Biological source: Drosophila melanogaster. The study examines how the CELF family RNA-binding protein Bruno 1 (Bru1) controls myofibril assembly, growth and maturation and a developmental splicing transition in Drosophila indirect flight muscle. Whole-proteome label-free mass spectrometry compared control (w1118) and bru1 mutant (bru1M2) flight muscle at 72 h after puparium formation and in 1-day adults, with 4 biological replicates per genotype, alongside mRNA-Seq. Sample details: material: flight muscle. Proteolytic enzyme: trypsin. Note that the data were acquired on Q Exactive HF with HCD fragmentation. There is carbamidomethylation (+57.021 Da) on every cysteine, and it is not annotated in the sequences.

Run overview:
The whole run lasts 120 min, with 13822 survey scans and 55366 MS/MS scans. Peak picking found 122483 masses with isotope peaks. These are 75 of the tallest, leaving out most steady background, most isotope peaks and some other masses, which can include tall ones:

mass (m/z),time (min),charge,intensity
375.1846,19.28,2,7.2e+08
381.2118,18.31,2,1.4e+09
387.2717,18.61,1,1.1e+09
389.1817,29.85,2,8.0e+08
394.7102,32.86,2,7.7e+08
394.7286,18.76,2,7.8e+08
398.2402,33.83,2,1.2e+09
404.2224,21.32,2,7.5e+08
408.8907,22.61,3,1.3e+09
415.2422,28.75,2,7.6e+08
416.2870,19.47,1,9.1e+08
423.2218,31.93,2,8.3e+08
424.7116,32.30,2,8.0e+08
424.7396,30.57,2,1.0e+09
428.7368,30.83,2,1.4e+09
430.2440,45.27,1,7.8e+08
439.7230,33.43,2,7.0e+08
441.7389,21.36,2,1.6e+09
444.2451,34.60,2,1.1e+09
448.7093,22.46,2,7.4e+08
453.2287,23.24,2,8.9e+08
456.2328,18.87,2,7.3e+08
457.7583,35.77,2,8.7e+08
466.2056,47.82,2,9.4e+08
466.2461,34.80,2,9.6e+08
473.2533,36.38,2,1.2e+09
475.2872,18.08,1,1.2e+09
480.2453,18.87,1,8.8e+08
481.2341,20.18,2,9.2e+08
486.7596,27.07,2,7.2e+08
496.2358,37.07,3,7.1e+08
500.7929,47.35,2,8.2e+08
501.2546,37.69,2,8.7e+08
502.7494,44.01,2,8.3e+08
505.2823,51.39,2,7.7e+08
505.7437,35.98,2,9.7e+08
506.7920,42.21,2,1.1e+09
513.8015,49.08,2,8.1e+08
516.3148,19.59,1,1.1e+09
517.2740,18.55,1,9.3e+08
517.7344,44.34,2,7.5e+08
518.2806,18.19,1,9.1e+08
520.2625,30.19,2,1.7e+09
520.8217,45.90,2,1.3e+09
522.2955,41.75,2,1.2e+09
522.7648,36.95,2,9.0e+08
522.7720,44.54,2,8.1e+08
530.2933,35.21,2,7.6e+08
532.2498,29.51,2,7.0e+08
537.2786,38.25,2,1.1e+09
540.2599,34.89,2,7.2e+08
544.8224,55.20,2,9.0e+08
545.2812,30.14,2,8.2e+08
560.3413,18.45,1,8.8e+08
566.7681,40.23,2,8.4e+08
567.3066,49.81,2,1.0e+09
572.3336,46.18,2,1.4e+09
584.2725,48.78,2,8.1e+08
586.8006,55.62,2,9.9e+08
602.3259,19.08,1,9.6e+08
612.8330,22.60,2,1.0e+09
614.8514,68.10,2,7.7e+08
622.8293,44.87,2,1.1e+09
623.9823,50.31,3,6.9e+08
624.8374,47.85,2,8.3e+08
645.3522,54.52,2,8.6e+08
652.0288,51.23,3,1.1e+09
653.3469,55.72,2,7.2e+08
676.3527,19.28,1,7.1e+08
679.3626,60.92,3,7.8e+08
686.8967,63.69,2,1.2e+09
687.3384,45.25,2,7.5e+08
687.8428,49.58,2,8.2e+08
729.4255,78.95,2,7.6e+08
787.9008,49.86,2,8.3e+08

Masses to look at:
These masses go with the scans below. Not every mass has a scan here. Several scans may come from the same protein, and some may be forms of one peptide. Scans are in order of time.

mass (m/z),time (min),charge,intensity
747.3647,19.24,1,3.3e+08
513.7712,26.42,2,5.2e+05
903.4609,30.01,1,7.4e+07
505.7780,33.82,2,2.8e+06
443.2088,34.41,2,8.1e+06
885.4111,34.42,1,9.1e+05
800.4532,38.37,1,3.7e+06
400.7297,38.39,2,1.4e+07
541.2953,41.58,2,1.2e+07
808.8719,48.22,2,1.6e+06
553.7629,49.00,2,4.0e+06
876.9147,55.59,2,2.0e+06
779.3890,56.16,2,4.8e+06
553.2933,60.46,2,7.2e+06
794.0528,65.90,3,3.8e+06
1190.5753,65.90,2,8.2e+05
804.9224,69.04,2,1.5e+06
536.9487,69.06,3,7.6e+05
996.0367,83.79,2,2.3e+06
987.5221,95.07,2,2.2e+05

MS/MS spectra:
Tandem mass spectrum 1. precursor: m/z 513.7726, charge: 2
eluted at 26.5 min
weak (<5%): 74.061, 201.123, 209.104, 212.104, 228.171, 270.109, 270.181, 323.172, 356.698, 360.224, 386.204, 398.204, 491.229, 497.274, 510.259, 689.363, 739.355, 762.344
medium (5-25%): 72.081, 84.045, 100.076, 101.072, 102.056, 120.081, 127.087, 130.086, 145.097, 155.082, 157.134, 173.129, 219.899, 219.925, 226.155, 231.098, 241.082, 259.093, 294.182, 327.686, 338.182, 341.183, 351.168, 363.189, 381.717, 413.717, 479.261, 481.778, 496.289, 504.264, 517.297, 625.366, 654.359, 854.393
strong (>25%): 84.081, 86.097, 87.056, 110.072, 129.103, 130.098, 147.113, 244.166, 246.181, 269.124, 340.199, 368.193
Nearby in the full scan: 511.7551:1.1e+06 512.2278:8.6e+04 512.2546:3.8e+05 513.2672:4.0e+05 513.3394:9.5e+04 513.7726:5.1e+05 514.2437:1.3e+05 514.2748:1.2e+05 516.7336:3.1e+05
Peptide call: SLHM(ox)LANPK - highly likely
Labelled peaks:
147.113 → y1
244.166 → y2
689.363 → y6
413.717 → y7++
201.123 → b2
338.182 → b3
129.103 → y1-H2O
130.086 → y1-NH3
226.155 → y2-H2O
340.199 → y3-H2O
341.183 → y3-NH3
625.366 → y6-CH4SO
381.717 → y7-CH4SO++
173.129 → a2
481.778 → precursor-CH4SO++
84.081 → immonium K-NH3
86.097 → immonium L/I
87.056 → immonium N
110.072 → immonium H

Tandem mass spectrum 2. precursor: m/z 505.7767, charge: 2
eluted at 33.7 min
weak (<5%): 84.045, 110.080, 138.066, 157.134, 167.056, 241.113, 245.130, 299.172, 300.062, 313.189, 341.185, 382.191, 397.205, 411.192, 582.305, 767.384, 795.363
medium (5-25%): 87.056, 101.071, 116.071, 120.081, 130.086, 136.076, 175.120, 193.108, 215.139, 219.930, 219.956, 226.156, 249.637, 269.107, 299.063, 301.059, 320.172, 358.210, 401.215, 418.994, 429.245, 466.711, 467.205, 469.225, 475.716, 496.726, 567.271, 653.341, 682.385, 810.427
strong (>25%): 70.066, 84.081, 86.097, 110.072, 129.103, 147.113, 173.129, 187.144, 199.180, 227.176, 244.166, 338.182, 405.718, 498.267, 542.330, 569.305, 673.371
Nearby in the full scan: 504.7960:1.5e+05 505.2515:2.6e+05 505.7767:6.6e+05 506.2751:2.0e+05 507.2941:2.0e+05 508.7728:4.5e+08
Relative to scan 1, this peptide measures about 15.99 Da lighter. Shared peaks include that scan's b3, y1 and y2. Shifted by that mass, divided by the ion's charge: scan 1's y6 to 673.371, y7++ to 405.718.
Peptide call: SLHMLANPK - almost certain
Labelled peaks:
147.113 → y1
244.166 → y2
358.210 → y3
429.245 → y4
542.330 → y5
673.371 → y6
810.427 → y7
405.718 → y7++
338.182 → b3
469.225 → b4
582.305 → b5
653.341 → b6
767.384 → b7
129.103 → y1-H2O
130.086 → y1-NH3
226.156 → y2-H2O
341.185 → y3-NH3
397.205 → y7-NH3++
320.172 → b3-H2O
173.129 → a2
241.113 → internal HM-CO
245.130 → internal ML
269.107 → internal HM
299.172 → internal LAN
382.191 → internal LHM
70.066 → immonium P
84.081 → immonium K-NH3
86.097 → immonium L/I
87.056 → immonium N
110.072 → immonium H

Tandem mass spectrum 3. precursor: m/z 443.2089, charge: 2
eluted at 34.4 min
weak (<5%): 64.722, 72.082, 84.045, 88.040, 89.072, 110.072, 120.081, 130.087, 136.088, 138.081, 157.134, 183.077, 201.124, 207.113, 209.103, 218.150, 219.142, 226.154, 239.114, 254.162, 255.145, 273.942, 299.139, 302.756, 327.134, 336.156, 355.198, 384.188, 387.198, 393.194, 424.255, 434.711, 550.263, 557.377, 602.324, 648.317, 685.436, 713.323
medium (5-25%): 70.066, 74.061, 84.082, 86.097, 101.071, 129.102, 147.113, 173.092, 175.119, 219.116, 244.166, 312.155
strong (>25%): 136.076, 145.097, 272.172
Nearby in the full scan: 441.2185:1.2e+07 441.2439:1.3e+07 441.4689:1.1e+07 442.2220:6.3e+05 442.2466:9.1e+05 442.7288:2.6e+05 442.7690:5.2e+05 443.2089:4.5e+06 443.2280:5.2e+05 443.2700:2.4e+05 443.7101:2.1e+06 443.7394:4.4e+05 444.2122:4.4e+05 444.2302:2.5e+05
Peptide call: TAYYDPR - almost certain
Labelled peaks:
175.119 → y1
272.172 → y2
387.198 → y3
550.263 → y4
713.323 → y5
173.092 → b2
336.156 → b3
254.162 → y2-H2O
255.145 → y2-NH3
74.061 → a1
145.097 → a2
299.139 → internal YY-CO
327.134 → internal YY
70.066 → immonium P
88.040 → immonium D
136.076 → immonium Y

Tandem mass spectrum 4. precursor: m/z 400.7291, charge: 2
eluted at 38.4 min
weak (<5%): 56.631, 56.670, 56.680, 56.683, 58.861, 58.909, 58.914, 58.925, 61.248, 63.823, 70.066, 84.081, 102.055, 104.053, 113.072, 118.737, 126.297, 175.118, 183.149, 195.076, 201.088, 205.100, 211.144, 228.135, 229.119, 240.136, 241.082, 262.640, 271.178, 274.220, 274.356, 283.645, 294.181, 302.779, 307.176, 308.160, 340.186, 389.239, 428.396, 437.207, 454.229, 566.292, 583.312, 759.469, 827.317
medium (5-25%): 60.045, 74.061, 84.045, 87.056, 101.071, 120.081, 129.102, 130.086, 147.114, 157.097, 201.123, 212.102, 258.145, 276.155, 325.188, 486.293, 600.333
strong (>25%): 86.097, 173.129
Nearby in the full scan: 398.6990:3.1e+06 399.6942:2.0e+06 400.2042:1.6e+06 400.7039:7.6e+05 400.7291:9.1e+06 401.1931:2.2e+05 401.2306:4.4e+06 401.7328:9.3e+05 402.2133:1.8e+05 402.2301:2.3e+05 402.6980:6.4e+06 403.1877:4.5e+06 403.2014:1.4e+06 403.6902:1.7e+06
Peptide call: SLNPLEK - almost certain
Labelled peaks:
147.114 → y1
276.155 → y2
389.239 → y3
486.293 → y4
600.333 → y5
201.123 → b2
129.102 → y1-H2O
130.086 → y1-NH3
258.145 → y2-H2O
583.312 → y5-NH3
60.045 → a1
173.129 → a2
183.149 → internal PL-CO
211.144 → internal PL
212.102 → internal NP
228.135 → internal LN
325.188 → internal LNP
340.186 → internal PLE
454.229 → internal NPLE
70.066 → immonium P
84.045 → immonium E-H2O
84.081 → immonium K-NH3
86.097 → immonium L/I
87.056 → immonium N
102.055 → immonium E

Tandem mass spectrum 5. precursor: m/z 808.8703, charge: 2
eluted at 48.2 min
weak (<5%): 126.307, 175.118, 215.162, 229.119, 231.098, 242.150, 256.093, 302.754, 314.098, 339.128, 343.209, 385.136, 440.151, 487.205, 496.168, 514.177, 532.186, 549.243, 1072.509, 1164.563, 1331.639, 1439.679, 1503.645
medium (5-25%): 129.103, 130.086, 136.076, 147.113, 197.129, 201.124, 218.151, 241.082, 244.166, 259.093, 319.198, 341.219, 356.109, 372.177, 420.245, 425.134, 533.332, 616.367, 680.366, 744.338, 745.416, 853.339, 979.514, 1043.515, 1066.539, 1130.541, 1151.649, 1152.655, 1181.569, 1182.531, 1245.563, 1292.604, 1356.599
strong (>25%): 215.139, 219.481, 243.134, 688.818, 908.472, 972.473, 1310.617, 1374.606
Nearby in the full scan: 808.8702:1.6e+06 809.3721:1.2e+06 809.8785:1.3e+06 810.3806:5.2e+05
Peptide call: IEEDSAYEM(ox)LTTAK - almost certain
Labelled peaks:
147.113 → y1
218.151 → y2
319.198 → y3
420.245 → y4
533.332 → y5
680.366 → y6
972.473 → y8
1043.515 → y9
1130.541 → y10
1245.563 → y11
1374.606 → y12
1503.645 → y13
243.134 → b2
372.177 → b3
487.205 → b4
129.103 → y1-H2O
130.086 → y1-NH3
201.124 → y2-NH3
616.367 → y6-CH4SO
908.472 → y8-CH4SO
979.514 → y9-CH4SO
1066.539 → y10-CH4SO
1181.569 → y11-CH4SO
1310.617 → y12-CH4SO
1356.599 → y12-H2O
215.139 → a2
231.098 → internal EE-CO
241.082 → internal EE-H2O
259.093 → internal EE
440.151 → internal YEM(ox)
136.076 → immonium Y

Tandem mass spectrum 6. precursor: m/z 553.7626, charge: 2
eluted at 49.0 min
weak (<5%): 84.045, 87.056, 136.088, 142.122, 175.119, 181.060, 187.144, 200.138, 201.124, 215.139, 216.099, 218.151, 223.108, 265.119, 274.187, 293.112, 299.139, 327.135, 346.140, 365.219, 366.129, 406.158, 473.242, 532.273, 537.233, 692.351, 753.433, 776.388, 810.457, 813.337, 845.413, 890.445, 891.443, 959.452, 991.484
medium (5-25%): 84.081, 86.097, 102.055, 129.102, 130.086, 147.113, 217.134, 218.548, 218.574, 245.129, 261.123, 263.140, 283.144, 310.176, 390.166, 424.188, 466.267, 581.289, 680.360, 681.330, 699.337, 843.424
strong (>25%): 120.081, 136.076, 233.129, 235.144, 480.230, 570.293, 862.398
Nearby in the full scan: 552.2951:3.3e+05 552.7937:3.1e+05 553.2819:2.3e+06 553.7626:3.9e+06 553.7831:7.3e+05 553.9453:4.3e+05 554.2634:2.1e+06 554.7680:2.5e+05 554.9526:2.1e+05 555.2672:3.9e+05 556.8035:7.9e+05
Peptide call: FPYEPYYK - almost certain
Labelled peaks:
147.113 → y1
310.176 → y2
473.242 → y3
570.293 → y4
699.337 → y5
862.398 → y6
959.452 → y7
480.230 → y7++
245.129 → b2
537.233 → b4
129.102 → y1-H2O
130.086 → y1-NH3
681.330 → y5-H2O
217.134 → a2
233.129 → internal PY-CO
261.123 → internal PY
265.119 → internal YE-CO
293.112 → internal YE
299.139 → internal YY-CO
327.135 → internal YY
390.166 → internal PYE
424.188 → internal PYY
84.045 → immonium E-H2O
84.081 → immonium K-NH3
102.055 → immonium E
120.081 → immonium F
136.076 → immonium Y
Probable second peptide in the scan: VYYVDTFAK, 2+, precursor 553.29. Ions: y2 218.151, b2 263.140, y3 365.219, y4 466.267, y5 581.289, y6 680.360, y7 843.424

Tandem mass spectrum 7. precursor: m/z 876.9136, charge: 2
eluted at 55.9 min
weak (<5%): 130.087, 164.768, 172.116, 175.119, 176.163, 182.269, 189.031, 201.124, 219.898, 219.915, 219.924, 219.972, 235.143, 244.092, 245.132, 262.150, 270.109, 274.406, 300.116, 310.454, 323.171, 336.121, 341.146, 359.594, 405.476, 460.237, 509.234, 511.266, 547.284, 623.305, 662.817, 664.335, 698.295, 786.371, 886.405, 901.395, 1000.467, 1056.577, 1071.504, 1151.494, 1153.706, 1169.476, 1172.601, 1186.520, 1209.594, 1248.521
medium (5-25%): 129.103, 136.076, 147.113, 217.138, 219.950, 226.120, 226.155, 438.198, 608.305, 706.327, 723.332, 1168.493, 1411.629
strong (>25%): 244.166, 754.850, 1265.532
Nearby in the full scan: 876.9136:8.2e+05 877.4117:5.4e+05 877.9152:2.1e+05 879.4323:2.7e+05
Peptide call: MLPPQDAVDYYTDPK - almost certain
Labelled peaks:
147.113 → y1
244.166 → y2
460.237 → y4
623.305 → y5
786.371 → y6
901.395 → y7
1000.467 → y8
1071.504 → y9
1186.520 → y10
1411.629 → y12
706.327 → y12++
754.850 → y13++
245.132 → b2
129.103 → y1-H2O
130.087 → y1-NH3
226.155 → y2-H2O
217.138 → a2
226.120 → internal PQ
244.092 → internal QD
323.171 → internal PPQ
341.146 → internal PQD
438.198 → internal PPQD
509.234 → internal PPQDA
608.305 → internal PPQDAV
136.076 → immonium Y

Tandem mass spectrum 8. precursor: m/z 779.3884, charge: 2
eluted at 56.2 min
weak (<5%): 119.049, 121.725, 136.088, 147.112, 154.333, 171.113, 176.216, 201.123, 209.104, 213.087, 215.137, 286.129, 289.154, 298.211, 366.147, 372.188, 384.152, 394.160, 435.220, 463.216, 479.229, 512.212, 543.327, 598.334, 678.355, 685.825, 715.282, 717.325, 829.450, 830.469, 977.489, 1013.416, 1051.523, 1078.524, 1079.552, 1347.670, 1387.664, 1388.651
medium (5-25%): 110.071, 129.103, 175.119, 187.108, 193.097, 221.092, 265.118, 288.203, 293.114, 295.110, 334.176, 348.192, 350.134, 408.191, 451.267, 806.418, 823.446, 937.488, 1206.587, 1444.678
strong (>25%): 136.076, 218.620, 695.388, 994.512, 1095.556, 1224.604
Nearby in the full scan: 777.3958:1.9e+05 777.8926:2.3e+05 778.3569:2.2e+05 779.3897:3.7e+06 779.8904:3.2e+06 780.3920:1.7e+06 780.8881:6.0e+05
Peptide call: LGYETGNQPFYLR - almost certain
Labelled peaks:
175.119 → y1
288.203 → y2
451.267 → y3
598.334 → y4
695.388 → y5
823.446 → y6
937.488 → y7
994.512 → y8
1095.556 → y9
1224.604 → y10
1387.664 → y11
1444.678 → y12
171.113 → b2
334.176 → b3
463.216 → b4
678.355 → y5-NH3
806.418 → y6-NH3
977.489 → y8-NH3
1078.524 → y9-NH3
1206.587 → y10-H2O
685.825 → y11-NH3++
717.325 → b7-H2O
435.220 → a4
193.097 → internal GY-CO
221.092 → internal GY
265.118 → internal YE-CO
293.114 → internal YE
350.134 → internal GYE
394.160 → internal YET
408.191 → internal PFY
136.076 → immonium Y

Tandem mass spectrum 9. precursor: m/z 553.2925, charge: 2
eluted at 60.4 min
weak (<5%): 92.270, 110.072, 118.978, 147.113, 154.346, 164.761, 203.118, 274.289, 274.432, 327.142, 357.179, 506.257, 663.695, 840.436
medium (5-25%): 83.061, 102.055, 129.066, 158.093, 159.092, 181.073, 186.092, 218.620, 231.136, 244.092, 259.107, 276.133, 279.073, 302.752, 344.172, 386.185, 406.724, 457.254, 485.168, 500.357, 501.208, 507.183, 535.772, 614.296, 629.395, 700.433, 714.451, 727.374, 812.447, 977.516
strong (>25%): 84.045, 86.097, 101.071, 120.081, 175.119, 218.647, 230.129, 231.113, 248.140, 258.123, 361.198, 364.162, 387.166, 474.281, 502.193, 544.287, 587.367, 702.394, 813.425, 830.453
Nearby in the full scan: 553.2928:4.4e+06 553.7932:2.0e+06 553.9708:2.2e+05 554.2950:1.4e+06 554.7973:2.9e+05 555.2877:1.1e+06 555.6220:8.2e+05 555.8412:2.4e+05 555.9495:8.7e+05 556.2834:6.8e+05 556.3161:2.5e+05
Peptide call: QFQDLLWR - almost certain
Labelled peaks:
175.119 → y1
361.198 → y2
474.281 → y3
587.367 → y4
702.394 → y5
830.453 → y6
977.516 → y7
276.133 → b2
158.093 → y1-NH3
344.172 → y2-NH3
457.254 → y3-NH3
812.447 → y6-H2O
813.425 → y6-NH3
406.724 → y6-H2O++
258.123 → b2-H2O
259.107 → b2-NH3
386.185 → b3-H2O
387.166 → b3-NH3
501.208 → b4-H2O
502.193 → b4-NH3
614.296 → b5-H2O
727.374 → b6-H2O
101.071 → a1
248.140 → a2
544.287 → precursor-H2O++
244.092 → internal QD
357.179 → internal QDL
84.045 → immonium Q-NH3
86.097 → immonium L/I
120.081 → immonium F
159.092 → immonium W

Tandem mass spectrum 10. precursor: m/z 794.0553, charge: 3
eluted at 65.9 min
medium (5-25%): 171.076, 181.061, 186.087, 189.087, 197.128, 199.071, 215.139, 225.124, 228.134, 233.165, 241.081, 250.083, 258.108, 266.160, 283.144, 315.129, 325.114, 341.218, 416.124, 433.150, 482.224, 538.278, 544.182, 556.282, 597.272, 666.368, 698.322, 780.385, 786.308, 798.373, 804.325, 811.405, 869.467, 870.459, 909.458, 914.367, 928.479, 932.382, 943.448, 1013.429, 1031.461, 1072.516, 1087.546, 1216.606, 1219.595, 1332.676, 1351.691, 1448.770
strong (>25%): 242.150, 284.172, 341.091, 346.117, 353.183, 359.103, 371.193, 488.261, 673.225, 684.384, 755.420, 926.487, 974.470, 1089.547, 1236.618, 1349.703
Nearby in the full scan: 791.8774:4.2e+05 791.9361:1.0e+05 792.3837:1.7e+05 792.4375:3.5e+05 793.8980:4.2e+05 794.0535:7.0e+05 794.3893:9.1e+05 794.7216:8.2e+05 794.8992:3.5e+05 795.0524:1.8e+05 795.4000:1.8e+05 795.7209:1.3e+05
Peptide call: ESCGQELQVLFYGNAPVGFHK - almost certain
Labelled peaks:
284.172 → y2
488.261 → y4
684.384 → y6
755.420 → y7
869.467 → y8
926.487 → y9
1089.547 → y10
1236.618 → y11
1349.703 → y12
1448.770 → y13
804.325 → b7
932.382 → b8
1031.461 → b9
266.160 → y2-H2O
909.458 → y9-NH3
1072.516 → y10-NH3
1219.595 → y11-NH3
1332.676 → y12-NH3
199.071 → b2-H2O
359.103 → b3-H2O
416.124 → b4-H2O
544.182 → b5-H2O
673.225 → b6-H2O
786.308 → b7-H2O
914.367 → b8-H2O
1013.429 → b9-H2O
189.087 → a2
186.087 → internal GQ
197.128 → internal PV
228.134 → internal QV
242.150 → internal LQ
258.108 → internal QE
315.129 → internal GQE
341.218 → internal LQV
346.117 → internal CGQ
433.150 → internal SCGQ
538.278 → internal PVGFH
Probable second peptide in the scan: ELQEIYLTMTSMK, 2+, precursor 793.90. Ions: b3 371.193, y5 597.272, y6 698.322, y7 811.405, y8 974.470, y10 1216.606

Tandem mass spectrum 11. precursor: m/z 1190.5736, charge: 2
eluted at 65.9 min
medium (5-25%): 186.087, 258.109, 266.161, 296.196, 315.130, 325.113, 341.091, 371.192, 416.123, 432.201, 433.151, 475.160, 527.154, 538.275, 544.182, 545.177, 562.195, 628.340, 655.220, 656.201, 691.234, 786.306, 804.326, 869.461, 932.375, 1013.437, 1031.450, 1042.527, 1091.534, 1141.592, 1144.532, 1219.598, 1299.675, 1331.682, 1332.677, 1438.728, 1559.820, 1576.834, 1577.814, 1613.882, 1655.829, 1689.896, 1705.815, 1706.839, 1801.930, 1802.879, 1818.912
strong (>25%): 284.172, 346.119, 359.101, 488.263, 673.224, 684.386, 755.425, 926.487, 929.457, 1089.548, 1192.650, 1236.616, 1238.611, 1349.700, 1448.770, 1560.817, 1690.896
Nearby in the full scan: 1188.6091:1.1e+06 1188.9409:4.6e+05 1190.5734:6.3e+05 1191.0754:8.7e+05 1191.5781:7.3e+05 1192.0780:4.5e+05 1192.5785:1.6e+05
The same neutral mass as scan 10, at another charge and at about the same time. Recurring here: that scan's y6, y7, y8, y9, y10, y11, y12 and y13.
Peptide call: ESCGQELQVLFYGNAPVGFHK - almost certain
Labelled peaks:
284.172 → y2
488.263 → y4
684.386 → y6
755.425 → y7
869.461 → y8
926.487 → y9
1089.548 → y10
1236.616 → y11
1349.700 → y12
1448.770 → y13
1576.834 → y14
1689.896 → y15
562.195 → b5
691.234 → b6
804.326 → b7
932.375 → b8
1031.450 → b9
1144.532 → b10
266.161 → y2-H2O
1219.598 → y11-NH3
1332.677 → y12-NH3
1559.820 → y14-NH3
1801.930 → y16-NH3
359.101 → b3-H2O
416.123 → b4-H2O
544.182 → b5-H2O
673.224 → b6-H2O
786.306 → b7-H2O
1013.437 → b9-H2O
186.087 → internal GQ
258.109 → internal QE
315.130 → internal GQE
346.119 → internal CGQ
371.192 → internal QEL
433.151 → internal SCGQ
475.160 → internal CGQE
538.275 → internal PVGFH
1560.817 → y14-NH3 isotope
1690.896 → y15 isotope

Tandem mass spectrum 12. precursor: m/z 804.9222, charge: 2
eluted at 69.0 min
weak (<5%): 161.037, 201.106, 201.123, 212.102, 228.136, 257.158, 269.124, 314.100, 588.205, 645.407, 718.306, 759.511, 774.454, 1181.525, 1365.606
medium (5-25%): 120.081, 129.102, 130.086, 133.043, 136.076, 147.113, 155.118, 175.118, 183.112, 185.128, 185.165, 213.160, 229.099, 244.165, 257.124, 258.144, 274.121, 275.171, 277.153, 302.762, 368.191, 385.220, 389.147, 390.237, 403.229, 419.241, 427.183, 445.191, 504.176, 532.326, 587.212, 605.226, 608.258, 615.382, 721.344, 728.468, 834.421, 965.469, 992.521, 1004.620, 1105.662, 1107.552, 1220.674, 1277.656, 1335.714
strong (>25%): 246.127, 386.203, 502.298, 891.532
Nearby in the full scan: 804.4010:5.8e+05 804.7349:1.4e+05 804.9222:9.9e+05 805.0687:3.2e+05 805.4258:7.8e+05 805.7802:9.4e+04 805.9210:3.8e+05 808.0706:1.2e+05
Peptide call: CLDDTLYLLVQQK - almost certain
Labelled peaks:
147.113 → y1
275.171 → y2
403.229 → y3
502.298 → y4
615.382 → y5
728.468 → y6
891.532 → y7
1004.620 → y8
1105.662 → y9
1220.674 → y10
1335.714 → y11
274.121 → b2
389.147 → b3
504.176 → b4
605.226 → b5
718.306 → b6
1107.552 → b9
129.102 → y1-H2O
130.086 → y1-NH3
258.144 → y2-NH3
385.220 → y3-H2O
386.203 → y3-NH3
587.212 → b5-H2O
133.043 → a1
246.127 → a2
185.165 → internal LV-CO
213.160 → internal LV
228.136 → internal VQ
257.124 → internal QQ
277.153 → internal LY
390.237 → internal LYL
445.191 → internal LDDT
136.076 → immonium Y

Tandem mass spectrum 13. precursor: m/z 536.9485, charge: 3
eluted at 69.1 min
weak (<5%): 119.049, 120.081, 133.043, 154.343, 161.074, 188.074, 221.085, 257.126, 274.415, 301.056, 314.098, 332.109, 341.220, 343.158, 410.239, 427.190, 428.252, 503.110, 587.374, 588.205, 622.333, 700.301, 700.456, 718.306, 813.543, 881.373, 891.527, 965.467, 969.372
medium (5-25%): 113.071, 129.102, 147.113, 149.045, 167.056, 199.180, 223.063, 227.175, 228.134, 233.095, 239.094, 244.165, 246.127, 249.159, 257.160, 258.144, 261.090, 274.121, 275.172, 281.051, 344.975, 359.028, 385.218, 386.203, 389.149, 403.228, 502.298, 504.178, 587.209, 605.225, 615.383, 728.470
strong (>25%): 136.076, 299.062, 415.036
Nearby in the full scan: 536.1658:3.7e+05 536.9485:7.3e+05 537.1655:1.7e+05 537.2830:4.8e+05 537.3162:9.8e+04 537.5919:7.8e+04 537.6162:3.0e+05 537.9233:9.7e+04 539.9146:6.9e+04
The same neutral mass as scan 12, at another charge and at about the same time. Shared peaks include scan 12's b6, y1, y2, y3, y4, y5, y6 and y7.
Peptide call: CLDDTLYLLVQQK - almost certain
Labelled peaks:
147.113 → y1
275.172 → y2
403.228 → y3
502.298 → y4
615.383 → y5
728.470 → y6
891.527 → y7
274.121 → b2
389.149 → b3
504.178 → b4
605.225 → b5
718.306 → b6
881.373 → b7
129.102 → y1-H2O
257.160 → y2-H2O
258.144 → y2-NH3
385.218 → y3-H2O
386.203 → y3-NH3
587.209 → b5-H2O
700.301 → b6-H2O
133.043 → a1
246.127 → a2
314.098 → internal DDT-H2O
332.109 → internal DDT
341.220 → internal LVQ
136.076 → immonium Y

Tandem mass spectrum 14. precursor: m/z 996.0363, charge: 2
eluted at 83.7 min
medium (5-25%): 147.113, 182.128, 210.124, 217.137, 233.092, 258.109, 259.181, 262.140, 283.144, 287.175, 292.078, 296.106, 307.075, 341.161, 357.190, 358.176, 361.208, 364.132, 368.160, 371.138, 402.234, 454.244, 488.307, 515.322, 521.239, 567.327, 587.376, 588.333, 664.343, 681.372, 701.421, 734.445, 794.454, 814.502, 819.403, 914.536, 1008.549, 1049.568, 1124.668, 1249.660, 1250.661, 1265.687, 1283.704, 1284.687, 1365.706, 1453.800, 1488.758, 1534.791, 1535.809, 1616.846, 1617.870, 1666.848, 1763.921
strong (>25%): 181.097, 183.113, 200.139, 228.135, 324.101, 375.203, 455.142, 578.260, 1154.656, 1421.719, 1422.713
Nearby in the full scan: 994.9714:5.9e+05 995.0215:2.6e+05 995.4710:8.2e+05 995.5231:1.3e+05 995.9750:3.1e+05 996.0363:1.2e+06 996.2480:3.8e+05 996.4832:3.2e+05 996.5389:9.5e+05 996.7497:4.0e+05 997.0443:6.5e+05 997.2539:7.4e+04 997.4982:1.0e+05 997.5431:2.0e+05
Peptide call: QVFYGLEPGWLINIVDK - almost certain
Labelled peaks:
147.113 → y1
262.140 → y2
361.208 → y3
588.333 → y5
701.421 → y6
814.502 → y7
1154.656 → y10
1283.704 → y11
1453.800 → y13
1616.846 → y14
1763.921 → y15
228.135 → b2
375.203 → b3
1265.687 → y11-H2O
210.124 → b2-H2O
357.190 → b3-H2O
358.176 → b3-NH3
521.239 → b4-NH3
578.260 → b5-NH3
819.403 → b7-H2O
200.139 → a2
341.161 → internal PGW
368.160 → internal FYG
454.244 → internal PGWL
567.327 → internal PGWLI
681.372 → internal PGWLIN
Probable second peptide in the scan: YCMIGDSLDEAFVDLIK, 2+, precursor 994.97. Ions: b2 324.101, b3 455.142, y4 488.307, y5 587.376, y6 734.445, y11 1249.660, y13 1421.719, y14 1534.791

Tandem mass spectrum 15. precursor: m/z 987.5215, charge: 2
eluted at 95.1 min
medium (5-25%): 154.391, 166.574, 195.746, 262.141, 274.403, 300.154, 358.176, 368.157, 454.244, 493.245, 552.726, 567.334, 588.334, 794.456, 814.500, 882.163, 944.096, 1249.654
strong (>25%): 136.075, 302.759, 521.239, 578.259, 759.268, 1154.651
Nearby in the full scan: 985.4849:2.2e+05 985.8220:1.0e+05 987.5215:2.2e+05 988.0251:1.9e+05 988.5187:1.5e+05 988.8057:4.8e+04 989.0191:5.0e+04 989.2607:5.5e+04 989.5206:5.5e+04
Relative to scan 14, the neutral mass is about 17.03 Da lighter. Shared peaks include scan 14's y2, y5, y7 and y10. Moved by the same mass: that scan's b3 to 358.176.
Peptide call: (pyro)-QVFYGLEPGWLINIVDK - highly likely
Labelled peaks:
262.141 → y2
588.334 → y5
814.500 → y7
1154.651 → y10
358.176 → b3
521.239 → b4
578.259 → b5
493.245 → a4
300.154 → internal GLE
368.157 → internal FYG
454.244 → internal PGWL
136.075 → immonium Y

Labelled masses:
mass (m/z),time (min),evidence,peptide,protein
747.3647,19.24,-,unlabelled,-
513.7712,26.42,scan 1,SLHM(ox)LANPK,mRpL15
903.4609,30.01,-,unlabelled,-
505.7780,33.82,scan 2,SLHMLANPK,mRpL15
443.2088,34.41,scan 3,TAYYDPR,mRpL15
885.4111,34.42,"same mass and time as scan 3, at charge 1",TAYYDPR,mRpL15
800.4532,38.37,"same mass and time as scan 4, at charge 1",SLNPLEK,mRpL46
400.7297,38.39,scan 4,SLNPLEK,mRpL46
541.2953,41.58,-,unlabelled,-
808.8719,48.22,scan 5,IEEDSAYEM(ox)LTTAK,mRpL15
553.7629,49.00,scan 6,FPYEPYYK,mRpL15
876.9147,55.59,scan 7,MLPPQDAVDYYTDPK,mRpL15
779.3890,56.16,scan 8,LGYETGNQPFYLR,mRpL15
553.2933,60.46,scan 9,QFQDLLWR,mRpL46
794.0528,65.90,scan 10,ESCGQELQVLFYGNAPVGFHK,mRpL46
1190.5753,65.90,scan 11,ESCGQELQVLFYGNAPVGFHK,mRpL46
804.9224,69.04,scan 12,CLDDTLYLLVQQK,mRpL46
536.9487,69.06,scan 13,CLDDTLYLLVQQK,mRpL46
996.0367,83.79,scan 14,QVFYGLEPGWLINIVDK,mRpL15
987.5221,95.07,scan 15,(pyro)-QVFYGLEPGWLINIVDK,mRpL15

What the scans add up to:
- Scans 1, 2, 3, 5, 6, 7, 8, 14 and 15: 7 peptides of Large ribosomal subunit protein uL15m (mRpL15, Q8T9L3). These scans cover residues 64-84, 175-190, 203-217, 246-259 and 263-279 of its 286 residues.
- Scans 4, 9, 10, 11, 12 and 13: 4 peptides of Large ribosomal subunit protein mL46 (mRpL46, Q9W086). These scans cover residues 43-57, 135-147 and 177-197 of its 258 residues.